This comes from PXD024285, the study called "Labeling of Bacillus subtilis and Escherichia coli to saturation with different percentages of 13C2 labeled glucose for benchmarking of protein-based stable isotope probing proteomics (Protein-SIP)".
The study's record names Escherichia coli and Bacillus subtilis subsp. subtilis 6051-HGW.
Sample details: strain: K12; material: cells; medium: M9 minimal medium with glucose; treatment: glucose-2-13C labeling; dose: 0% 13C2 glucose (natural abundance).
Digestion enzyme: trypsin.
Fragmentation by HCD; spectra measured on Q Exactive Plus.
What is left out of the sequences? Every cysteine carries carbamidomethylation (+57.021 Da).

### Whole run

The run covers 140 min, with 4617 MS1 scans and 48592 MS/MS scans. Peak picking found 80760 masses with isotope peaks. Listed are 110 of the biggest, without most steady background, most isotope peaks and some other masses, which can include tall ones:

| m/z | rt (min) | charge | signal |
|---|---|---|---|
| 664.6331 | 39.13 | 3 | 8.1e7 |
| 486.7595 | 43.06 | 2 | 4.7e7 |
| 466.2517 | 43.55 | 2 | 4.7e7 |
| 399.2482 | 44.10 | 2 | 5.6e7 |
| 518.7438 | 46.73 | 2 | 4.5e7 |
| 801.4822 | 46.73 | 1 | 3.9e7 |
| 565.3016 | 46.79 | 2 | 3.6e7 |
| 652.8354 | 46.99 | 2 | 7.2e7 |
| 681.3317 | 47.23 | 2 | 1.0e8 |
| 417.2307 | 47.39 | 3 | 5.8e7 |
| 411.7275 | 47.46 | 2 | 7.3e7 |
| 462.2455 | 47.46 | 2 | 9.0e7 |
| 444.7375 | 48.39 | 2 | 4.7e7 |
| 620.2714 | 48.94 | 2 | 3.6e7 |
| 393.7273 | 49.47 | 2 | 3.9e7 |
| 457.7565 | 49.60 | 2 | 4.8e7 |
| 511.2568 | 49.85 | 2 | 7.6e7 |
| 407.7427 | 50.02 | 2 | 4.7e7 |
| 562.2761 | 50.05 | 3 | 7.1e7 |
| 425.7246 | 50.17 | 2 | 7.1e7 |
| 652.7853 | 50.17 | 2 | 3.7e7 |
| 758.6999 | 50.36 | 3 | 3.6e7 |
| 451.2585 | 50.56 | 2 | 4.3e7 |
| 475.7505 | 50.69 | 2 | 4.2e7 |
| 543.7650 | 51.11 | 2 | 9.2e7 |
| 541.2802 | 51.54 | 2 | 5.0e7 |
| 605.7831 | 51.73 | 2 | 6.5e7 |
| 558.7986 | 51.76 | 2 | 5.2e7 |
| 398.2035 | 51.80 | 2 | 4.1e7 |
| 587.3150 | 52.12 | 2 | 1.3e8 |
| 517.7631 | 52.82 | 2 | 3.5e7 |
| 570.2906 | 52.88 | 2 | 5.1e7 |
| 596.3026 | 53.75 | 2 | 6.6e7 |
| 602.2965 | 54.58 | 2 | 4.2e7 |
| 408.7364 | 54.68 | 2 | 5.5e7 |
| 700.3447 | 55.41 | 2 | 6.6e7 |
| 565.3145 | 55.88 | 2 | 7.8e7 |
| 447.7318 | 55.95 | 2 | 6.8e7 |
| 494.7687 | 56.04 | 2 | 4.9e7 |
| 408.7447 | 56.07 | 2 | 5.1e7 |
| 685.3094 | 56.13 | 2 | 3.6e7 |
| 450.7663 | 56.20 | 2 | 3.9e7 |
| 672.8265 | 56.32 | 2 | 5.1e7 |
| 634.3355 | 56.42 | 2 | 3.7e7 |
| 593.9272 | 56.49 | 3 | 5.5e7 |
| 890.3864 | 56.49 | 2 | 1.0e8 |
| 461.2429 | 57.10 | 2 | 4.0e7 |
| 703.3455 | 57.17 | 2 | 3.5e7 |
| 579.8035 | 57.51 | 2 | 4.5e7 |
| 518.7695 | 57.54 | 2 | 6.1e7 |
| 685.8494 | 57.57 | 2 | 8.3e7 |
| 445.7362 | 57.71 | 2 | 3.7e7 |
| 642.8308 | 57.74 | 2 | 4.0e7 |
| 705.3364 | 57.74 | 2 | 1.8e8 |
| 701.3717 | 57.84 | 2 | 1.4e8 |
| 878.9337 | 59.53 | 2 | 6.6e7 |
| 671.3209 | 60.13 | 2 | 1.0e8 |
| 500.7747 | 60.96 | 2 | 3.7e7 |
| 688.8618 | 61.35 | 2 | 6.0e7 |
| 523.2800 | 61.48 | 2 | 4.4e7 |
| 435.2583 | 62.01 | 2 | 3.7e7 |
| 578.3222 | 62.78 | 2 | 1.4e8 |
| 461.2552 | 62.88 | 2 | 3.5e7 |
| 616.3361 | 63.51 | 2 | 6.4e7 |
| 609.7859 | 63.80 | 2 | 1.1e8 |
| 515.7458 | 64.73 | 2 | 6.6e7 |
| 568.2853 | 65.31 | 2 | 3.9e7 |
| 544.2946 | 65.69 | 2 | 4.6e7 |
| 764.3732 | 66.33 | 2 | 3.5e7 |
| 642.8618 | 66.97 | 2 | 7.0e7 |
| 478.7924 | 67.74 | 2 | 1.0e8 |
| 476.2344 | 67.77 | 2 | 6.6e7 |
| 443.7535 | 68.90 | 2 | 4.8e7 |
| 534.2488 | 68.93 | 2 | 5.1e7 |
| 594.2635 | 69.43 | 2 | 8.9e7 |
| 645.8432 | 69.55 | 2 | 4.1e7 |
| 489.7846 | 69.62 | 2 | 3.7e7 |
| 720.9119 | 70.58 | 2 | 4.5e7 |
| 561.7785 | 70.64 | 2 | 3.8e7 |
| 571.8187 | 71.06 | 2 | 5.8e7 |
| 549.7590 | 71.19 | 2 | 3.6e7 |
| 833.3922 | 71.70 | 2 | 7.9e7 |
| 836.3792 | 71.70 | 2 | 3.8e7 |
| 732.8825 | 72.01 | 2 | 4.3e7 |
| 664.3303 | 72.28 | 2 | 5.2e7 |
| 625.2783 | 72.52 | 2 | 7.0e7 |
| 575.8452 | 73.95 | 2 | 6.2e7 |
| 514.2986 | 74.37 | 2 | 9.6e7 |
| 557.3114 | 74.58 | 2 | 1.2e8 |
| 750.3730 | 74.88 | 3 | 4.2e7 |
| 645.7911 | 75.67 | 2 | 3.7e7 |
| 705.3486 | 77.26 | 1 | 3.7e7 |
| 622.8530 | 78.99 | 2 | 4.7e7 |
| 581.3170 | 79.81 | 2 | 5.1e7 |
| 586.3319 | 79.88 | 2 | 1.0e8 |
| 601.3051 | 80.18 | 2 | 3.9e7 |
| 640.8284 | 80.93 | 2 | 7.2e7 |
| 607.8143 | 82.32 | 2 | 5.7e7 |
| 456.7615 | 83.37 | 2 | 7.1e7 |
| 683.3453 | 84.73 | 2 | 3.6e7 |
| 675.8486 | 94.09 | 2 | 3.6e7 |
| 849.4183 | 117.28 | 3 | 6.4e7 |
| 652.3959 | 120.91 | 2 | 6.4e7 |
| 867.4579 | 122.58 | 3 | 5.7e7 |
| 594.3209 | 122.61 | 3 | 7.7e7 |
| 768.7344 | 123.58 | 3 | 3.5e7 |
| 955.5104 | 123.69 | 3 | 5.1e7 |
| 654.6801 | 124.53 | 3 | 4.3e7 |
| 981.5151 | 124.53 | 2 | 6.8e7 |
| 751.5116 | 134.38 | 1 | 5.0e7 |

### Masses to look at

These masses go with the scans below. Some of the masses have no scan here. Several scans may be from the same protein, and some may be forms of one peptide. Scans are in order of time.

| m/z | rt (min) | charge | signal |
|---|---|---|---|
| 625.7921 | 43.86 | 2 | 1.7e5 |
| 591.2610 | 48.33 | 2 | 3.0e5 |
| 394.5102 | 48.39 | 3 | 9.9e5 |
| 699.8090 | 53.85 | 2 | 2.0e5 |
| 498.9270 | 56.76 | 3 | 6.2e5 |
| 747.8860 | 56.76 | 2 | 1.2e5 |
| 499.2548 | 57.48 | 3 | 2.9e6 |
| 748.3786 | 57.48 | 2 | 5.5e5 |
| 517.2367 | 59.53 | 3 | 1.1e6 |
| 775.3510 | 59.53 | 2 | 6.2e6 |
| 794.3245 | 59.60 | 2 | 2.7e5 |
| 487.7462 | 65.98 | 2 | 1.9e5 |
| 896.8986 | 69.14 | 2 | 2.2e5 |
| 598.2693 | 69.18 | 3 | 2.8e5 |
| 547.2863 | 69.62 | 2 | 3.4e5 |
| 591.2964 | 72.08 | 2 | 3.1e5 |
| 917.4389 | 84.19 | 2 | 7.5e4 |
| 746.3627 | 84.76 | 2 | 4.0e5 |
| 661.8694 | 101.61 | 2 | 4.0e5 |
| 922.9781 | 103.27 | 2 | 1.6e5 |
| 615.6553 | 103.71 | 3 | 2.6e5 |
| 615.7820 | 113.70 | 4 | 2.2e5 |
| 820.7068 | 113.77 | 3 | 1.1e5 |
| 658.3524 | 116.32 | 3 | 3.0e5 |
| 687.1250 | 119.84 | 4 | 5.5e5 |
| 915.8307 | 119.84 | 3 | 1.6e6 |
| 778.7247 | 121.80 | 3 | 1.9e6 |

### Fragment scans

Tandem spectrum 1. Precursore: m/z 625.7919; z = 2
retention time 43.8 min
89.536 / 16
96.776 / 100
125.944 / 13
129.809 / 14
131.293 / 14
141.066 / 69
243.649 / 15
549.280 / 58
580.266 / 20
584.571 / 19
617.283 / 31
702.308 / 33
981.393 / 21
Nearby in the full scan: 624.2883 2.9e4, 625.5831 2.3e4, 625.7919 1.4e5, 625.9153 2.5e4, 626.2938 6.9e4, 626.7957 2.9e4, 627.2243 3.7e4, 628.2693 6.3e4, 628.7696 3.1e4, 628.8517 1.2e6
Fragment assignments: 549.280 (y5); 981.393 (y9); 702.308 (b6); 617.283 (parent-NH3 2+)
Match: LRDDSDGYGPR
Confidence: 60%

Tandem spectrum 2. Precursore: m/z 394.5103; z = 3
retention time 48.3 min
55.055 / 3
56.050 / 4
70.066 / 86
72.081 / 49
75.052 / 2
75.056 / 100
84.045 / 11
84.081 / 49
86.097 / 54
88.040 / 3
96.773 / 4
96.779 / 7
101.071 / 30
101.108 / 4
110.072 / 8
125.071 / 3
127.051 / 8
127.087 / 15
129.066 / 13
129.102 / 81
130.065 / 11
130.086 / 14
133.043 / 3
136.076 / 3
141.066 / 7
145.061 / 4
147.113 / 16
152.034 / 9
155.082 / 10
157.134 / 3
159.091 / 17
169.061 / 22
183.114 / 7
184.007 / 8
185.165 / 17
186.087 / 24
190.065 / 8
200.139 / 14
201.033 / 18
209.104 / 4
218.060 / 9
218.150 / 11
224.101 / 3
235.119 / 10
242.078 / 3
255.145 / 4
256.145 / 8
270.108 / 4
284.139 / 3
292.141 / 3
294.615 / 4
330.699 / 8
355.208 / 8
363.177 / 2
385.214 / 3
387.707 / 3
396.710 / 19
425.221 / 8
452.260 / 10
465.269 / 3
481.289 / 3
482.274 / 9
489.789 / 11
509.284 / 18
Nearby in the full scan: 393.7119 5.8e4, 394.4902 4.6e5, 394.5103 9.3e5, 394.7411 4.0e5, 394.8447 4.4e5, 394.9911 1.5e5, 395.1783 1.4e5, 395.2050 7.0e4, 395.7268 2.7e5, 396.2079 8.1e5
Fragment assignments: 147.113 (y1); 218.150 (y2); 355.208 (y3); 452.260 (y4); 509.284 (y5); 255.145 (y5 2+); 396.710 (y7 2+); 425.221 (y8 2+); 218.060 (b2); 129.102 (y1-H2O); 130.086 (y1-NH3); 200.139 (y2-H2O); 190.065 (a2); 270.108 (int. DGP); 292.141 (int. GPH); 363.177 (int. GPHA); 70.066 (imm. P); 84.081 (imm. K-NH3); 88.040 (imm. D); 101.108 (imm. K); 110.072 (imm. H); 133.043 (imm. C(cam)); 159.091 (imm. W)
Match: GCDGPWGPHAK
Confidence: 99%

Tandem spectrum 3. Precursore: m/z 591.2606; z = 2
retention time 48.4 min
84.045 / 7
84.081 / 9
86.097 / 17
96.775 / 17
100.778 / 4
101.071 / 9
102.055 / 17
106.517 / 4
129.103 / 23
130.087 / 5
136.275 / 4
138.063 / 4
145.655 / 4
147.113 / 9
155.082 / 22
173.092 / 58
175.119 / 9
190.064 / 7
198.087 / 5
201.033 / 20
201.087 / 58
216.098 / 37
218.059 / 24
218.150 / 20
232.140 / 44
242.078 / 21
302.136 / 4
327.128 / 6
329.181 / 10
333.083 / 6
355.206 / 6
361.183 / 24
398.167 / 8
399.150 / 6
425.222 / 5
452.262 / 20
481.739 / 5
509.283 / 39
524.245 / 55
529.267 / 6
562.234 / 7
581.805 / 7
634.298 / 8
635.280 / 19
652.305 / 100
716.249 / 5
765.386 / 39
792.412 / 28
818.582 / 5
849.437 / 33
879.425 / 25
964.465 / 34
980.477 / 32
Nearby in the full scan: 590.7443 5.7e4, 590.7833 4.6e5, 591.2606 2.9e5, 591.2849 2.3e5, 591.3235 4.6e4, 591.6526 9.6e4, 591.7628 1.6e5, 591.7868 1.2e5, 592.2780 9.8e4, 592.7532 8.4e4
Same neutral mass as scan 2, in a different charge state and at about the same time. Shared peaks include scan 2's b2, y1, y2, y3, y4, y5 and y8 2+.
Fragment assignments: 147.113 (y1); 218.150 (y2); 355.206 (y3); 452.262 (y4); 509.283 (y5); 792.412 (y7); 849.437 (y8); 425.222 (y8 2+); 964.465 (y9); 218.059 (b2); 333.083 (b3); 129.103 (y1-H2O); 130.087 (y1-NH3); 190.064 (a2); 84.081 (imm. K-NH3)
Match: GCDGPWGPHAK
Confidence: 99%
Probable co-eluting peptide: AETNIQYEGR, 2+, precursor 590.78. Ions: 175.119 (y1); 201.087 (b2); 232.140 (y2); 302.136 (b3); 361.183 (y3); 524.245 (y4); 652.305 (y5); 765.386 (y6); 980.477 (y8)

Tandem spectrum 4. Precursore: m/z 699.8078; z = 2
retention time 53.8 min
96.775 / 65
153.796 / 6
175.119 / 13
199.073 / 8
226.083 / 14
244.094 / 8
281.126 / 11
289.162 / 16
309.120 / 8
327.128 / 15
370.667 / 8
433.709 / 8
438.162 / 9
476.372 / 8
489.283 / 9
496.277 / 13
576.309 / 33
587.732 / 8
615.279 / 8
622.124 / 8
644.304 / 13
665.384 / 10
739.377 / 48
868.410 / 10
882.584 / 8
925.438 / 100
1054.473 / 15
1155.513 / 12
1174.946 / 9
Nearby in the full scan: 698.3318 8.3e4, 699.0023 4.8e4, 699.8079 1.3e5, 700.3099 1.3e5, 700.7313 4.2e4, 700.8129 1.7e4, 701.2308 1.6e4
Fragment assignments: 175.119 (y1); 289.162 (y3); 489.283 (y5); 576.309 (y6); 739.377 (y7); 868.410 (y8); 925.438 (y9); 1054.473 (y10); 1155.513 (y11); 244.094 (b2); 226.083 (b2-H2O); 327.128 (b3-H2O)
Match: ENTEGEYSSLGGR
Confidence: 99%

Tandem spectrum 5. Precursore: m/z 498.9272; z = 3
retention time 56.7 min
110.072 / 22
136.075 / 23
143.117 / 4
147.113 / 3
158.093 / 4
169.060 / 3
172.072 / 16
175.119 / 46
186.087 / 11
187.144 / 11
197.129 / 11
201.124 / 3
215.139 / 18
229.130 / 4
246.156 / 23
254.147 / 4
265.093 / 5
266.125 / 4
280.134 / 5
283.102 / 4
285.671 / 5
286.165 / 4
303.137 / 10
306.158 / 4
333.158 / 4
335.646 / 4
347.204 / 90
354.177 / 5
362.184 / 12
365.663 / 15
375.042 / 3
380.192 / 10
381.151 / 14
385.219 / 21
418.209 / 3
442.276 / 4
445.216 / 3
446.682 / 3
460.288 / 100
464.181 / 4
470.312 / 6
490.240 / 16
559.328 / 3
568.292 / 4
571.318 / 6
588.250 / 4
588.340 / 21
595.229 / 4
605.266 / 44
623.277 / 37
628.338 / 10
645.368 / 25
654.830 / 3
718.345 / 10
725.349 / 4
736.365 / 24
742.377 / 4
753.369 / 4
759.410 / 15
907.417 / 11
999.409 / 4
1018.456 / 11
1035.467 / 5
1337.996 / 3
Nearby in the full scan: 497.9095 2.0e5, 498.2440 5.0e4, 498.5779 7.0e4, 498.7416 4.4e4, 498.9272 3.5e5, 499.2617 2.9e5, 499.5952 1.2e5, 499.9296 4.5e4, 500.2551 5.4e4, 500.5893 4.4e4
Fragment assignments: 175.119 (y1); 246.156 (y2); 347.204 (y3); 460.288 (y4); 588.340 (y5); 645.368 (y6); 759.410 (y7); 380.192 (b3); 623.277 (b5); 736.365 (b6); 907.417 (b8); 158.093 (y1-NH3); 229.130 (y2-NH3); 442.276 (y4-H2O); 571.318 (y5-NH3); 285.671 (y5-H2O 2+); 286.165 (y5-NH3 2+); 628.338 (y6-NH3); 742.377 (y7-NH3); 362.184 (b3-H2O); 490.240 (b4-H2O); 605.266 (b5-H2O); 303.137 (b5-H2O 2+); 718.345 (b6-H2O); 445.216 (b8-H2O 2+); 1018.456 (b9-NH3); 215.139 (a2); 172.072 (int. NG); 186.087 (int. GQ); 266.125 (int. HQ); 381.151 (int. HQD); 110.072 (imm. H)
Match: EIHQDLNGQLTAR
Confidence: 99%

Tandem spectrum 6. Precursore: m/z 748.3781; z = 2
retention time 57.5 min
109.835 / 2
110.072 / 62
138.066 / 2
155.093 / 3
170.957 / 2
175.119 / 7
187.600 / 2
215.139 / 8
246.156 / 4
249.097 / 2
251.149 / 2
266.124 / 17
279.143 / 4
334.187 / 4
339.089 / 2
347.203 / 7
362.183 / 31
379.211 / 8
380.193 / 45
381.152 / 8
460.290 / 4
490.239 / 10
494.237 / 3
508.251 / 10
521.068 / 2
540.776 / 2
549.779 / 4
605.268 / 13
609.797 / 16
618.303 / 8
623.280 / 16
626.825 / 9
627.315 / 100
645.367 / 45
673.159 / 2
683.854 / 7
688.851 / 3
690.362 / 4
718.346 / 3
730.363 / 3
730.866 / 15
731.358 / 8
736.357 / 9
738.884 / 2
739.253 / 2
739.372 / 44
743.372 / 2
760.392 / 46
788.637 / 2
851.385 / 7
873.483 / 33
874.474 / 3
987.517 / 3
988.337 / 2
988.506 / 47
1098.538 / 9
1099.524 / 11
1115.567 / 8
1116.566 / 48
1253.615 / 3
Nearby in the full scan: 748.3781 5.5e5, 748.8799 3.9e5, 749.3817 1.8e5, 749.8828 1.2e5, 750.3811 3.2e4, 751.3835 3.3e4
Compared with scan 5, the neutral mass is about 0.98 Da heavier. Shared peaks include that scan's b3, b5, b6, y1, y2, y3, y4 and y6. Moved by the same mass: scan 5's y7 to 760.392.
Fragment assignments: 175.119 (y1); 246.156 (y2); 347.203 (y3); 460.290 (y4); 645.367 (y6); 760.392 (y7); 873.483 (y8); 988.506 (y9); 1116.566 (y10); 1253.615 (y11); 627.315 (y11 2+); 683.854 (y12 2+); 380.193 (b3); 508.251 (b4); 623.280 (b5); 736.357 (b6); 851.385 (b7); 743.372 (y7-NH3); 1098.538 (y10-H2O); 1099.524 (y10-NH3); 549.779 (y10-H2O 2+); 618.303 (y11-H2O 2+); 362.183 (b3-H2O); 490.239 (b4-H2O); 605.268 (b5-H2O); 718.346 (b6-H2O); 215.139 (a2); 739.372 (parent-H2O 2+); 251.149 (int. IH); 266.124 (int. HQ); 379.211 (int. IHQ); 381.152 (int. HQD); 494.237 (int. IHQD); 110.072 (imm. H)
Match: EIHQDLN(deam)GQLTAR
Confidence: 99%

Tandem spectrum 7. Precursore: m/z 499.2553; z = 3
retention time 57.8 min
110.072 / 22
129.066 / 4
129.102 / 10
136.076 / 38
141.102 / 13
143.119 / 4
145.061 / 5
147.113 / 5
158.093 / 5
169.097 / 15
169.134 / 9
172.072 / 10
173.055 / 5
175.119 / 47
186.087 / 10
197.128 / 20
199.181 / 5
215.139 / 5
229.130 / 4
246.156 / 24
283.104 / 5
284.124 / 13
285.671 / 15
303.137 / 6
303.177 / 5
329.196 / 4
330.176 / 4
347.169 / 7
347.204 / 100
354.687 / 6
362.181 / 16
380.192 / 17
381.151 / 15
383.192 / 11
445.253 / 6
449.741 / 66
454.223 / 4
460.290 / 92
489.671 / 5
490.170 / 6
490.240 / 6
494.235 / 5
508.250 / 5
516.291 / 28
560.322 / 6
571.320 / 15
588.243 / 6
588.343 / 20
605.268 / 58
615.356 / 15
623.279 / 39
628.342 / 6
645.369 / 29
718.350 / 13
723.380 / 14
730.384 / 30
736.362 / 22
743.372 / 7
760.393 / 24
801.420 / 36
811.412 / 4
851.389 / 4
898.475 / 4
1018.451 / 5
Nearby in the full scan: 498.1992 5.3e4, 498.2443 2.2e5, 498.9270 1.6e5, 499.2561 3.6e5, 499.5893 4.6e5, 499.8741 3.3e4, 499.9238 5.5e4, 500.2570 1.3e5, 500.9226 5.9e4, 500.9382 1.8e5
Same neutral mass as scan 6, in a different charge state and at about the same time. The peaks in common include scan 6's b6, b7, y1, y2, y3, y4, y6 and y7.
Fragment assignments: 175.119 (y1); 246.156 (y2); 347.204 (y3); 460.290 (y4); 588.343 (y5); 645.369 (y6); 760.393 (y7); 380.192 (b3); 508.250 (b4); 623.279 (b5); 736.362 (b6); 851.389 (b7); 158.093 (y1-NH3); 229.130 (y2-NH3); 329.196 (y3-H2O); 330.176 (y3-NH3); 571.320 (y5-NH3); 285.671 (y5-H2O 2+); 628.342 (y6-NH3); 743.372 (y7-NH3); 362.181 (b3-H2O); 490.240 (b4-H2O); 605.268 (b5-H2O); 303.137 (b5-H2O 2+); 718.350 (b6-H2O); 1018.451 (b9-H2O); 215.139 (a2); 145.061 (int. N(deam)G-CO); 173.055 (int. N(deam)G); 186.087 (int. GQ); 381.151 (int. HQD); 494.235 (int. IHQD); 110.072 (imm. H)
Match: EIHQDLN(deam)GQLTAR
Confidence: 99%

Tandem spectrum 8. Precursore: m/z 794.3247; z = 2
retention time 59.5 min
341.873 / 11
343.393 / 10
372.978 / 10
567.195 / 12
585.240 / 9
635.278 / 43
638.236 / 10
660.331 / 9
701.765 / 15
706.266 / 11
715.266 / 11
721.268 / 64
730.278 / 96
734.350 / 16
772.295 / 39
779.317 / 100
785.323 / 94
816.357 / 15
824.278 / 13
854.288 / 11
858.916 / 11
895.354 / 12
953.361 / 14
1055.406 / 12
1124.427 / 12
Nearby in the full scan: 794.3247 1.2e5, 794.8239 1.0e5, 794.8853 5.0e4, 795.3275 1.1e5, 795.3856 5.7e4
Fragment assignments: 635.278 (y5); 734.350 (y6); 1055.406 (y9); 854.288 (b8); 953.361 (b9); 1124.427 (y10-H2O); 701.765 (y12-NH3 2+)
Match: APNYSPADVAQCEK with a calcium ion in place of two protons (+37.947 Da); the site is not settled
Confidence: 40%

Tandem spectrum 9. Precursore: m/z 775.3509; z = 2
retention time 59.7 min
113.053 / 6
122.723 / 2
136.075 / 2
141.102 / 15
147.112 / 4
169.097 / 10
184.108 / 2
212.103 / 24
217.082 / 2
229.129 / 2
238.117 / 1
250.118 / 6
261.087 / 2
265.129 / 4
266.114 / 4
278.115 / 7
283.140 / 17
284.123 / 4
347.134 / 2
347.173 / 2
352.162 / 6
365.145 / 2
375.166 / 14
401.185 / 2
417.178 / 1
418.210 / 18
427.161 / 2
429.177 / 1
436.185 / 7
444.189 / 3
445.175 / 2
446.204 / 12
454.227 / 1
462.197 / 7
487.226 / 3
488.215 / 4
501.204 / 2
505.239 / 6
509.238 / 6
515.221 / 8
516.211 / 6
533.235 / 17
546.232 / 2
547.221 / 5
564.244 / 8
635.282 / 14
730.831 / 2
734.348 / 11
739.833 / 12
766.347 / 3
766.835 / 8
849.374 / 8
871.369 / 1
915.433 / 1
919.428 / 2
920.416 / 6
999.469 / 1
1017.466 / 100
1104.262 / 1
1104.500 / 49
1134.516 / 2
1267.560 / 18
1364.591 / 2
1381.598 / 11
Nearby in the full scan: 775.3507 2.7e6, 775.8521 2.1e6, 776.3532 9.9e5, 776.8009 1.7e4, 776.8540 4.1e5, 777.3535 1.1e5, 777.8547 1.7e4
Fragment assignments: 147.112 (y1); 436.185 (y3); 564.244 (y4); 635.282 (y5); 734.348 (y6); 849.374 (y7); 920.416 (y8); 1017.466 (y9); 509.238 (y9 2+); 1104.500 (y10); 1267.560 (y11); 1381.598 (y12); 739.833 (y13 2+); 169.097 (b2); 283.140 (b3); 446.204 (b4); 533.235 (b5); 546.232 (y4-H2O); 547.221 (y4-NH3); 999.469 (y9-H2O); 1364.591 (y12-NH3); 730.831 (y13-H2O 2+); 265.129 (b3-H2O); 266.114 (b3-NH3); 429.177 (b4-NH3); 515.221 (b5-H2O); 516.211 (b5-NH3); 141.102 (a2); 418.210 (a4); 505.239 (a5); 766.347 (parent-H2O 2+); 766.835 (parent-NH3 2+); 184.108 (int. PN-CO); 212.103 (int. PN); 250.118 (int. NY-CO); 278.115 (int. NY); 284.123 (int. PAD); 347.134 (int. NYS-H2O); 365.145 (int. NYS); 375.166 (int. PNY); 454.227 (int. PADVA); 462.197 (int. PNYS); 136.075 (imm. Y)
Match: APNYSPADVAQCEK
Confidence: 99%

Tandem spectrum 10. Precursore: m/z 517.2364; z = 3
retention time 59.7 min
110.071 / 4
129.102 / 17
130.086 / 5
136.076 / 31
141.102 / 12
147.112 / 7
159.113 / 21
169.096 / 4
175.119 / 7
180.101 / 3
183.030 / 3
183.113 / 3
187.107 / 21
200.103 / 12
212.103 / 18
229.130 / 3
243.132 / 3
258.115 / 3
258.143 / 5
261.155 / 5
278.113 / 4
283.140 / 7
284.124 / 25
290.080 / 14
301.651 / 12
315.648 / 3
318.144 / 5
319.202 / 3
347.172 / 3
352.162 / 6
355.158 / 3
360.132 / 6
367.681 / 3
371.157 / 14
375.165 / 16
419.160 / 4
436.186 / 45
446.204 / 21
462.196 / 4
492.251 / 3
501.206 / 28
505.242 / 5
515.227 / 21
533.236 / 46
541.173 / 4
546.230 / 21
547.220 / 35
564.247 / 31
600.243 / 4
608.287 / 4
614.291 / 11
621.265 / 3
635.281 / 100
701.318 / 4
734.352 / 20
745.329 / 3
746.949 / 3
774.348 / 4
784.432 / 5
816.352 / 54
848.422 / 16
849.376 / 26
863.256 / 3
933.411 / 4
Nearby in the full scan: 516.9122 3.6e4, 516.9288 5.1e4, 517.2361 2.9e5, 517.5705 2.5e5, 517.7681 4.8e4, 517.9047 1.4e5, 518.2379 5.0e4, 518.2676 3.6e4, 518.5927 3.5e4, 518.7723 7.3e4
The same neutral mass as scan 9, at another charge and at about the same time. The peaks in common include scan 9's b4, b5, y1, y3, y4, y5, y6 and y7.
Fragment assignments: 147.112 (y1); 436.186 (y3); 564.247 (y4); 635.281 (y5); 318.144 (y5 2+); 734.352 (y6); 367.681 (y6 2+); 849.376 (y7); 169.096 (b2); 283.140 (b3); 446.204 (b4); 533.236 (b5); 701.318 (b7); 816.352 (b8); 129.102 (y1-H2O); 130.086 (y1-NH3); 258.143 (y2-H2O); 419.160 (y3-NH3); 546.230 (y4-H2O); 547.220 (y4-NH3); 515.227 (b5-H2O); 141.102 (a2); 505.242 (a5); 200.103 (int. AQ); 212.103 (int. PN); 278.113 (int. NY); 284.124 (int. PAD); 290.080 (int. CE); 360.132 (int. AQC); 371.157 (int. SPAD); 375.165 (int. PNY); 462.196 (int. PNYS); 136.076 (imm. Y)
Match: APNYSPADVAQCEK
Confidence: 99%

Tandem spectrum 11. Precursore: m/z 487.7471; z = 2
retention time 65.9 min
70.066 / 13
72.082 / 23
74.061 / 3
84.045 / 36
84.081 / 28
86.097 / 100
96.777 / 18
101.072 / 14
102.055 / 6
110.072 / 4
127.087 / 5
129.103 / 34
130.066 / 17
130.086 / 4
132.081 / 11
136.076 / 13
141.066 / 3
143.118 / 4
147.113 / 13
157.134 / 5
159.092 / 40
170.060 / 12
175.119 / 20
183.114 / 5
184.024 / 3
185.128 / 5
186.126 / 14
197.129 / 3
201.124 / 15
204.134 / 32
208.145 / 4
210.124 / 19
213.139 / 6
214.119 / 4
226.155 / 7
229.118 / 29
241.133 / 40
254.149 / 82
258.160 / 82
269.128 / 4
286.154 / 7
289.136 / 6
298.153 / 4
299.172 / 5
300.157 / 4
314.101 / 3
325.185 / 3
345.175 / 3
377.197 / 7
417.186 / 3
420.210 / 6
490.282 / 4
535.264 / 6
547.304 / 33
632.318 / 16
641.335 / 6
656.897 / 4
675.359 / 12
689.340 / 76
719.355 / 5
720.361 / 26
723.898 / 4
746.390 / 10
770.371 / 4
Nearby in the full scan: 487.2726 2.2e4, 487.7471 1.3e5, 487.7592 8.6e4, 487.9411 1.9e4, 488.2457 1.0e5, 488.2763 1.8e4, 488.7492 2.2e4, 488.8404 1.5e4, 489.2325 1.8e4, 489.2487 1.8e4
Fragment assignments: 175.119 (y1); 535.264 (y4); 632.318 (y5); 689.340 (y6); 345.175 (y6 2+); 286.154 (b2); 258.160 (a2); 254.149 (int. VGP); 70.066 (imm. P); 72.082 (imm. V); 74.061 (imm. T); 84.045 (imm. Q-NH3); 101.072 (imm. Q); 159.092 (imm. W)
Match: WVGPQMTR
Confidence: 55%

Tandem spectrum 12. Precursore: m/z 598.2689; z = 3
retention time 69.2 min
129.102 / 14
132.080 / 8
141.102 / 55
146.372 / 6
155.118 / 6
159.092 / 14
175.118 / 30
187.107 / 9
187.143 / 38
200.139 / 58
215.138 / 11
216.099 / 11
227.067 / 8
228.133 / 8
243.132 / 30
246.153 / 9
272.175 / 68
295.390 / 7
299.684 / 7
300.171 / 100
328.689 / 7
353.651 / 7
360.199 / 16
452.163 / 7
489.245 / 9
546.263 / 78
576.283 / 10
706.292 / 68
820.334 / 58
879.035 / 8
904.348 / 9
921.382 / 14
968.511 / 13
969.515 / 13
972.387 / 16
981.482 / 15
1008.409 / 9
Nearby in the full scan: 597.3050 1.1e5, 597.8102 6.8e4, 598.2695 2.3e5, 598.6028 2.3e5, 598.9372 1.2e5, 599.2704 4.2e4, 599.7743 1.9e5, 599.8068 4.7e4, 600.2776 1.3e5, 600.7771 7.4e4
Fragment assignments: 175.118 (y1); 246.153 (y2); 360.199 (y3); 489.245 (y4); 546.263 (y5); 706.292 (y6); 353.651 (y6 2+); 820.334 (y7); 921.382 (y8); 1008.409 (y9); 300.171 (b2); 904.348 (y8-NH3); 272.175 (a2); 215.138 (int. IE-CO); 216.099 (int. QS); 243.132 (int. IE); 159.092 (imm. W)
Match: IWIEDQSTNCGENAR
Confidence: 99%

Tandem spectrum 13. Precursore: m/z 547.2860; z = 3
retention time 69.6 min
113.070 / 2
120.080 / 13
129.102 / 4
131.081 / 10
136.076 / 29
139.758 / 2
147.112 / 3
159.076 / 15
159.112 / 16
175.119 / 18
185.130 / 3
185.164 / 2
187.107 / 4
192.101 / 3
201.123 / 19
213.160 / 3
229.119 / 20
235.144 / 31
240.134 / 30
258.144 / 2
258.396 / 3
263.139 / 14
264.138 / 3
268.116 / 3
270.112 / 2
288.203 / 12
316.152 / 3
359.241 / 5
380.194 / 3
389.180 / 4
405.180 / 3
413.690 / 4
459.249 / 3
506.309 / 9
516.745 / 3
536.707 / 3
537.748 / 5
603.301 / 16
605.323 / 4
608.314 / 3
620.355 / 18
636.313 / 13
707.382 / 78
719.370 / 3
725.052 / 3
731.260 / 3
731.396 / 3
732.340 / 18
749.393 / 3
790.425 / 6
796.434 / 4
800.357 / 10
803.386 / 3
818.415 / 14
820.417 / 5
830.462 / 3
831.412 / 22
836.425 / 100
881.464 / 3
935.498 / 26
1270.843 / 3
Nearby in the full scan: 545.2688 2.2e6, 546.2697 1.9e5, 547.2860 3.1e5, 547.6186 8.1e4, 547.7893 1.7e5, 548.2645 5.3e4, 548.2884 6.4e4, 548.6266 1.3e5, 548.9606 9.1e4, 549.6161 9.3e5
Fragment assignments: 175.119 (y1); 605.323 (y5); 719.370 (y6); 636.313 (b6); 749.393 (b7); 820.417 (b8); 803.386 (y7-NH3); 731.396 (b7-H2O); 608.314 (a6)
Match: HNIDGVIATNTTLDR
Confidence: 75%

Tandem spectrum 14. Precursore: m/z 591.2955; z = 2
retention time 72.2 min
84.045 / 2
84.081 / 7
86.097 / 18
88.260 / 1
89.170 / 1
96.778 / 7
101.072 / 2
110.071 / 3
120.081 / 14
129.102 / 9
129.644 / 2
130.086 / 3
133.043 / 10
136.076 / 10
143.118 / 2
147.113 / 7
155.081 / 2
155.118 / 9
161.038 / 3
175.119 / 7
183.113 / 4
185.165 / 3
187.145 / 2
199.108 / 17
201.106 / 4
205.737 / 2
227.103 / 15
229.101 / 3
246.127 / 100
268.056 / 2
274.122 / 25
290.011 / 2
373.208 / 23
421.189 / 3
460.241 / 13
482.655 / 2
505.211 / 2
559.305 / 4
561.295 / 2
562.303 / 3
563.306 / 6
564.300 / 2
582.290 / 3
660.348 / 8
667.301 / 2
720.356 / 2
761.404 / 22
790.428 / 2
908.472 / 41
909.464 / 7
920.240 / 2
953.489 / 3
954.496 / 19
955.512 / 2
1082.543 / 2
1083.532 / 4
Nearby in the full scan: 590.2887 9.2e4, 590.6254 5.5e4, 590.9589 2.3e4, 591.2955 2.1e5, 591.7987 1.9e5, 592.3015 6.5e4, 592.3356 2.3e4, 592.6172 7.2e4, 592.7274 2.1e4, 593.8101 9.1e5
Fragment assignments: 147.113 (y1); 373.208 (y3); 460.241 (y4); 559.305 (y5); 761.404 (y7); 908.472 (y8); 274.122 (b2); 421.189 (b3); 129.102 (y1-H2O); 130.086 (y1-NH3); 133.043 (a1); 246.127 (a2); 582.290 (parent-H2O 2+); 199.108 (int. PE-CO); 227.103 (int. PE); 84.045 (imm. E-H2O); 84.081 (imm. K-NH3); 86.097 (imm. L/I); 120.081 (imm. F)
Match: CIFTTVSPEK
Confidence: 99%

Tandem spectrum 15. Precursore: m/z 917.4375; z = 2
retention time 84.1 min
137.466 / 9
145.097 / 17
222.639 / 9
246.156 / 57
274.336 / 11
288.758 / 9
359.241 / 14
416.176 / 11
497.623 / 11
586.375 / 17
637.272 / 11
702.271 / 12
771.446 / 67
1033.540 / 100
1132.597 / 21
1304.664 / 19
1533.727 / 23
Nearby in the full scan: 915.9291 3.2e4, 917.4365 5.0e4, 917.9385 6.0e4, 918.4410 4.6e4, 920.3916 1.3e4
Fragment assignments: 246.156 (y2); 359.241 (y3); 586.375 (y5); 771.446 (y7); 1033.540 (y9); 1132.597 (y10); 1304.664 (y12); 1533.727 (y14); 416.176 (b4); 702.271 (b7); 145.097 (a2)
Match: TAQDNGDVDFGQNLIAR
Confidence: 99%

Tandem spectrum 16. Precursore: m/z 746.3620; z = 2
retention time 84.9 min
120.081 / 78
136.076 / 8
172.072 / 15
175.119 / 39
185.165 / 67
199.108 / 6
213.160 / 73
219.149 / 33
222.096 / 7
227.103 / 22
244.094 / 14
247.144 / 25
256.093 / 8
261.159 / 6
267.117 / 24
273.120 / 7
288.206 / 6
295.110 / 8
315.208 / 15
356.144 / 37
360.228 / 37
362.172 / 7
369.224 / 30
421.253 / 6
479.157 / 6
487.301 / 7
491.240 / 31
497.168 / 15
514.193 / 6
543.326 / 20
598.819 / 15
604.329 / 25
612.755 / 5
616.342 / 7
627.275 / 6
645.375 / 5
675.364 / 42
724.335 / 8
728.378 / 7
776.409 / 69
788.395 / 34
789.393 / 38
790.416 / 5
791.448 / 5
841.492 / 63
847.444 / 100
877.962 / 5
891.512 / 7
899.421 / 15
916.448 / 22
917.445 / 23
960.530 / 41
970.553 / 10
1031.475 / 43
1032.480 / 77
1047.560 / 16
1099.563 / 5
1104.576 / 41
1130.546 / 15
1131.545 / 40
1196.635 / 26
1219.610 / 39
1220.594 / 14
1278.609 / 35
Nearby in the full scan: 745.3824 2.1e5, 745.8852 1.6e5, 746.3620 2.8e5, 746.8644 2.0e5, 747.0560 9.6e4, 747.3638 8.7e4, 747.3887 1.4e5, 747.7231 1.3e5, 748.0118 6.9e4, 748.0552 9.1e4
Fragment assignments: 175.119 (y1); 491.240 (y4); 604.329 (y5); 675.364 (y6); 776.409 (y7); 847.444 (y8); 960.530 (y9); 1047.560 (y10); 1104.576 (y11); 1219.610 (y12); 172.072 (b2); 273.120 (b3); 256.093 (b3-NH3); 514.193 (b6-H2O); 627.275 (b7-H2O)
Match: NGTDGSLATAINAMR
Confidence: 99%
Probable co-eluting peptide: VLFVDQGDEQALR, 2+, precursor 745.38. Ions: 213.160 (b2); 360.228 (b3); 487.301 (y4); 616.342 (y5); 788.395 (y7); 916.448 (y8); 1031.475 (y9); 1130.546 (y10)

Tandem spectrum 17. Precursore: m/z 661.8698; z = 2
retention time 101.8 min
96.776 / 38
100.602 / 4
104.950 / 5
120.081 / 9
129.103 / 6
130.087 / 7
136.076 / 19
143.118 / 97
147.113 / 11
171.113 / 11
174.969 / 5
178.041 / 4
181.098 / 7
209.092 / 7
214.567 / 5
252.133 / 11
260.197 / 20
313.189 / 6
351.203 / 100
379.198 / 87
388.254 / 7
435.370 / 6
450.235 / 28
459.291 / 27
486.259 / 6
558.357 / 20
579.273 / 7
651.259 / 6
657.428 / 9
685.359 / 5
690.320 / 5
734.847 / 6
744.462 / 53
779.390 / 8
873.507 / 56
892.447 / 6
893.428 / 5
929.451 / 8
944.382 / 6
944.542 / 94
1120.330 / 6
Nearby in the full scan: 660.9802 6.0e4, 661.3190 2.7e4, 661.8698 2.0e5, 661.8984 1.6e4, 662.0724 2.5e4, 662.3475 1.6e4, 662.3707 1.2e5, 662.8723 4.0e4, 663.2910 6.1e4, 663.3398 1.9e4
Fragment assignments: 147.113 (y1); 260.197 (y2); 388.254 (y3); 459.291 (y4); 558.357 (y5); 657.428 (y6); 744.462 (y7); 873.507 (y8); 944.542 (y9); 209.092 (b2); 379.198 (b4); 450.235 (b5); 579.273 (b6); 129.103 (y1-H2O); 130.087 (y1-NH3); 181.098 (a2); 252.133 (a3); 351.203 (a4); 143.118 (int. AV-CO); 171.113 (int. AV); 313.189 (int. AQI)
Match: (pyro)-QPAVAESVVAQIK
Confidence: 99%

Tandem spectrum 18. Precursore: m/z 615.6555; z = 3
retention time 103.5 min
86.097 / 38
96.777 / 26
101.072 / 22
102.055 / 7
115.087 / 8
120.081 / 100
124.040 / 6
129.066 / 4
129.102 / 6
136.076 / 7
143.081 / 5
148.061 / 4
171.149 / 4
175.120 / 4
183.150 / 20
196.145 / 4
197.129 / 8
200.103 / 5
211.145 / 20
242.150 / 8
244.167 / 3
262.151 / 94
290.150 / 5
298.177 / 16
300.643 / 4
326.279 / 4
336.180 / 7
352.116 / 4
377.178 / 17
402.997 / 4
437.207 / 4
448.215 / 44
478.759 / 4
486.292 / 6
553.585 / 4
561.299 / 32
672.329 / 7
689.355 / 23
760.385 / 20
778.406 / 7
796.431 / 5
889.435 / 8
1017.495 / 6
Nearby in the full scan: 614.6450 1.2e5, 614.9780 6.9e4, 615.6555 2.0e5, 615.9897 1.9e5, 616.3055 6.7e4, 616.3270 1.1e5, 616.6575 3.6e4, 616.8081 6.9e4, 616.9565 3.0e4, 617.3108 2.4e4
Fragment assignments: 175.120 (y1); 262.151 (y2); 377.178 (y3); 448.215 (y4); 561.299 (y5); 689.355 (y6); 760.385 (y7); 889.435 (y8); 1017.495 (y9); 778.406 (y14 2+); 143.081 (b2); 290.150 (b3); 672.329 (y6-NH3); 336.180 (y6-H2O 2+); 115.087 (a2); 183.150 (int. PL-CO); 200.103 (int. AQ); 211.145 (int. PL); 242.150 (int. LQ); 298.177 (int. PLS); 86.097 (imm. L/I); 101.072 (imm. Q); 102.055 (imm. E); 120.081 (imm. F)
Match: AAFPLSLQQEAQIADSR
Confidence: 99%

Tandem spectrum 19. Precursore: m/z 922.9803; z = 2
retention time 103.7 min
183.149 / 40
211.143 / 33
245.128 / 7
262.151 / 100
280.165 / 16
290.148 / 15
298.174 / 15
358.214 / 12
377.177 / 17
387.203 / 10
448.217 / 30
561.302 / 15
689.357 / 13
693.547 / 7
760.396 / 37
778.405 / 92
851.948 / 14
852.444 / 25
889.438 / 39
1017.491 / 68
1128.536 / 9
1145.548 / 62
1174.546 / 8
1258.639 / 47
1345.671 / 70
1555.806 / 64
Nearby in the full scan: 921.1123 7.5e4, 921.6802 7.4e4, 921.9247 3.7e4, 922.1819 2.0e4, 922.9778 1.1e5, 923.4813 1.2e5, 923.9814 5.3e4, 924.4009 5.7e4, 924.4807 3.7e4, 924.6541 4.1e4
Same neutral mass as scan 18, at another charge and at about the same time. The peaks in common include scan 18's y3, y4, y5, y6, y7, y8, y9 and y14 2+.
Fragment assignments: 262.151 (y2); 377.177 (y3); 448.217 (y4); 561.302 (y5); 689.357 (y6); 760.396 (y7); 889.438 (y8); 1017.491 (y9); 1145.548 (y10); 1258.639 (y11); 1345.671 (y12); 1555.806 (y14); 778.405 (y14 2+); 851.948 (y15 2+); 290.148 (b3); 387.203 (b4); 245.128 (y2-NH3); 1128.536 (y10-NH3); 183.149 (int. PL-CO); 211.143 (int. PL); 280.165 (int. PLS-H2O); 298.174 (int. PLS); 358.214 (int. FPL); 852.444 (y15 2+ 13C)
Match: AAFPLSLQQEAQIADSR
Confidence: 99%

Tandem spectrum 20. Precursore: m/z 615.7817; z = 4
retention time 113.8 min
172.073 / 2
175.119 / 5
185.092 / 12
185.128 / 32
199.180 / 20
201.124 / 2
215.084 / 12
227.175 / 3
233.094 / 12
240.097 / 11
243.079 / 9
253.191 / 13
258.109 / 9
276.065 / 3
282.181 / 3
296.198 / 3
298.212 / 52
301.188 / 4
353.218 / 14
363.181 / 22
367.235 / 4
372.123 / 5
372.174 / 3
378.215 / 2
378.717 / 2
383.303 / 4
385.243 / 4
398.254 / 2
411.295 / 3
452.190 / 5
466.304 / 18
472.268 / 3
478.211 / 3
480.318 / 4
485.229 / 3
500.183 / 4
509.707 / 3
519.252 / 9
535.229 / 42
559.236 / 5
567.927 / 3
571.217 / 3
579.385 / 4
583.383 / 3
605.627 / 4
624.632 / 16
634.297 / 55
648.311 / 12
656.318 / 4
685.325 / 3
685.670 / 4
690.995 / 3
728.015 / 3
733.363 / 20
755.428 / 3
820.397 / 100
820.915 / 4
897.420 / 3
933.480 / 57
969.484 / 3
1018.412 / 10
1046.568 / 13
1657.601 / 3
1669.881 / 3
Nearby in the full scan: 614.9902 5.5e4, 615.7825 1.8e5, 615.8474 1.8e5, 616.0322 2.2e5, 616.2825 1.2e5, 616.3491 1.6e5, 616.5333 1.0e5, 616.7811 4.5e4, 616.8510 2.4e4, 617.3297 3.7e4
Fragment assignments: 519.252 (y5); 656.318 (y6); 372.174 (y7 2+); 452.190 (y8 2+); 1018.412 (y9); 509.707 (y9 2+); 559.236 (y10 2+); 567.927 (y15 3+); 605.627 (y16 3+); 624.632 (y17 3+); 648.311 (y18 3+); 690.995 (y19 3+); 243.079 (b2-H2O); 372.123 (b3-H2O); 500.183 (b4-H2O); 571.217 (b5-H2O); 897.420 (b8-H2O); 233.094 (a2)
Match: EMEQAGLRPSLMVDCSHGNSNK
Confidence: 99%
Probable co-eluting peptide: LAIISVVGDGMR, 2+, precursor 615.85. Ions: 175.119 (y1); 185.128 (b2); 298.212 (b3); 363.181 (y3); 411.295 (b4); 478.211 (y4); 535.229 (y5); 634.297 (y6); 733.363 (y7); 820.397 (y8); 933.480 (y9); 1046.568 (y10)

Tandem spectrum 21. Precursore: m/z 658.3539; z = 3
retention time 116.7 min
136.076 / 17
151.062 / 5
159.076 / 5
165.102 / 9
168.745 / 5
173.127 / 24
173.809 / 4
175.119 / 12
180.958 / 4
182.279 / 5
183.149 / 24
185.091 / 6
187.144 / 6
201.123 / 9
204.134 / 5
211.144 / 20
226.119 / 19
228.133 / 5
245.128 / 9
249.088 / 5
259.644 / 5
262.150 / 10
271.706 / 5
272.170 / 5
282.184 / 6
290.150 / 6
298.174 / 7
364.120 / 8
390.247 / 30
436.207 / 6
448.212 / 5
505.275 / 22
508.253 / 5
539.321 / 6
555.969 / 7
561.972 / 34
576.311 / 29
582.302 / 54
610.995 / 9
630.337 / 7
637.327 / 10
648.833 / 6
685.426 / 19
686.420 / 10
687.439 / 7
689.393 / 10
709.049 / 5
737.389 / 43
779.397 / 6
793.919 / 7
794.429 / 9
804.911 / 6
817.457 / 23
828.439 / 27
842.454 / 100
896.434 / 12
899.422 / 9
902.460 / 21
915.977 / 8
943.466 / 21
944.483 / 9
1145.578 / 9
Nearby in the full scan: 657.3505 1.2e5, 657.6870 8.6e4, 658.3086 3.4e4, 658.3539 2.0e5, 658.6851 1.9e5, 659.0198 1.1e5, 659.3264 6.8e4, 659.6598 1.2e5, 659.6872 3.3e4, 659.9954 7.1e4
Relative to scan 19, the neutral mass is about 128.09 Da heavier. Recurring here: that scan's b3. Moved by the same mass: that scan's y2 to 390.247 (y3 here), y3 to 505.275 (y4 here), y4 to 576.311 (y5 here), y5 to 689.393 (y6 here), y6 to 817.457 (y7 here).
Fragment assignments: 390.247 (y3); 505.275 (y4); 576.311 (y5); 689.393 (y6); 817.457 (y7); 1145.578 (y10); 637.327 (y11 2+); 737.389 (y13 2+); 793.919 (y14 2+); 842.454 (y15 2+); 561.972 (y15 3+); 915.977 (y16 2+); 610.995 (y16 3+); 290.150 (b3); 262.150 (a3); 298.174 (int. PLS); 539.321 (int. PLSLQ)
Match: AAFPLSLQQEAQIADSRK
Confidence: 99%

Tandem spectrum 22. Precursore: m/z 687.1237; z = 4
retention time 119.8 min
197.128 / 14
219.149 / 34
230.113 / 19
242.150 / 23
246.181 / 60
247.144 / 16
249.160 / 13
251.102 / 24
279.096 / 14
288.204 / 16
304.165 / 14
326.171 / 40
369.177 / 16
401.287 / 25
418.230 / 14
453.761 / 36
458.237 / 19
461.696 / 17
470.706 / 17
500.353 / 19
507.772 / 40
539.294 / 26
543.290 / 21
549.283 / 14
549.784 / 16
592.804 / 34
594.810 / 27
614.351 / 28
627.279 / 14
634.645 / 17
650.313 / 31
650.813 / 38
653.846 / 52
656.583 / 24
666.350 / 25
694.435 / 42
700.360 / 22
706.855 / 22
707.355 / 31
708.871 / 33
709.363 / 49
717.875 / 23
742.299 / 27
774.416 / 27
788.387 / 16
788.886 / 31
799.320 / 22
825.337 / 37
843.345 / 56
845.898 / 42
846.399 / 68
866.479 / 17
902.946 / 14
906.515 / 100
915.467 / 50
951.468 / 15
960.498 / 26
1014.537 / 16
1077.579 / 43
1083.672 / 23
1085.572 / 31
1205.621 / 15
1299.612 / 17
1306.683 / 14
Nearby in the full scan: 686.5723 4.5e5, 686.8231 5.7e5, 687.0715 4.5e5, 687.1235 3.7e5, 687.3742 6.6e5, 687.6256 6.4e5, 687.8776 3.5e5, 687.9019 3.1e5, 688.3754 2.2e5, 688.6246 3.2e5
Fragment assignments: 288.204 (y2); 401.287 (y3); 500.353 (y4); 694.435 (y6); 906.515 (y8); 453.761 (y8 2+); 1077.579 (y10); 539.294 (y10 2+); 1306.683 (y12); 653.846 (y12 2+); 717.875 (y13 2+); 774.416 (y14 2+); 866.479 (y16 2+); 247.144 (b2); 304.165 (b3); 915.467 (b9); 1014.537 (b10); 1085.572 (b11); 594.810 (y11-NH3 2+); 708.871 (y13-H2O 2+); 709.363 (y13-NH3 2+); 219.149 (a2); 230.113 (int. QT); 242.150 (int. LQ)
Match: FVGINQAGQVALLQTQGNPDGHVILR
Confidence: 99%

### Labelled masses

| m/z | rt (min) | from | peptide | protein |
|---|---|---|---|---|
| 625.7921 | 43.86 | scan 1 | LRDDSDGYGPR (uncertain) | ydcF, if the peptide is right |
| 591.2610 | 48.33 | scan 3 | GCDGPWGPHAK | sdhA |
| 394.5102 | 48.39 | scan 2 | GCDGPWGPHAK | sdhA |
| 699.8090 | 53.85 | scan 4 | ENTEGEYSSLGGR | dmlA |
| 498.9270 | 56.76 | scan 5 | EIHQDLNGQLTAR | aroF |
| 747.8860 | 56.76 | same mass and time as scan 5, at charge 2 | EIHQDLNGQLTAR | aroF |
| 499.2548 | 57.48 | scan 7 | EIHQDLN(deam)GQLTAR | aroF |
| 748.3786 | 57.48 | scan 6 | EIHQDLN(deam)GQLTAR | aroF |
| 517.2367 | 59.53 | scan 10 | APNYSPADVAQCEK | aroF |
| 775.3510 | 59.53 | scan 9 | APNYSPADVAQCEK | aroF |
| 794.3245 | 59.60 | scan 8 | APNYSPADVAQCEK, carrying a calcium ion in place of two protons (+37.947 Da) at an undetermined site (only a guess) | aroF, if the peptide is right |
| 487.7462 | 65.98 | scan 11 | WVGPQMTR (uncertain) | ycbX, if the peptide is right |
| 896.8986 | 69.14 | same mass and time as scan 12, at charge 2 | IWIEDQSTNCGENAR | ydcF |
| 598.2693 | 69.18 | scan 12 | IWIEDQSTNCGENAR | ydcF |
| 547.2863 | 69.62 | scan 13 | HNIDGVIATNTTLDR (uncertain) | pyrD, if the peptide is right |
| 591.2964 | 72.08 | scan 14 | CIFTTVSPEK | ycbX |
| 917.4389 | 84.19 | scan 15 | TAQDNGDVDFGQNLIAR | ycbX |
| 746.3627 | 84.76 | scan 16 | NGTDGSLATAINAMR | aroF |
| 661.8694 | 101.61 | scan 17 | (pyro)-QPAVAESVVAQIK | aroF |
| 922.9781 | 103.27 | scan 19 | AAFPLSLQQEAQIADSR | aroF |
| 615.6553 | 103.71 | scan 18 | AAFPLSLQQEAQIADSR | aroF |
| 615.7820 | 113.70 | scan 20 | EMEQAGLRPSLMVDCSHGNSNK | aroF |
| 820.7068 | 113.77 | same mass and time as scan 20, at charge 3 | EMEQAGLRPSLMVDCSHGNSNK | aroF |
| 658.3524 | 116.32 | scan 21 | AAFPLSLQQEAQIADSRK | aroF |
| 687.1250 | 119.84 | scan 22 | FVGINQAGQVALLQTQGNPDGHVILR | aroF |
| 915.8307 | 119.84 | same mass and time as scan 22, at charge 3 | FVGINQAGQVALLQTQGNPDGHVILR | aroF |
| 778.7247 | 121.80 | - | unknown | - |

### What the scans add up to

- Scans 5, 6, 7, 9, 10, 16, 17, 18, 19, 20, 21 and 22: 8 peptides of Phospho-2-dehydro-3-deoxyheptonate aldolase, Tyr-sensitive (aroF, P00888). These scans cover residues 25-42, 188-202, 210-235, 239-274, 279-291 and 342-354 of its 356 residues. Scan 8 may belong here too.
- Scans 14 and 15: 2 peptides of Uncharacterized protein YcbX (ycbX, P75863). These scans cover residues 207-216 and 234-250 of its 369 residues. Scan 11 may belong here too.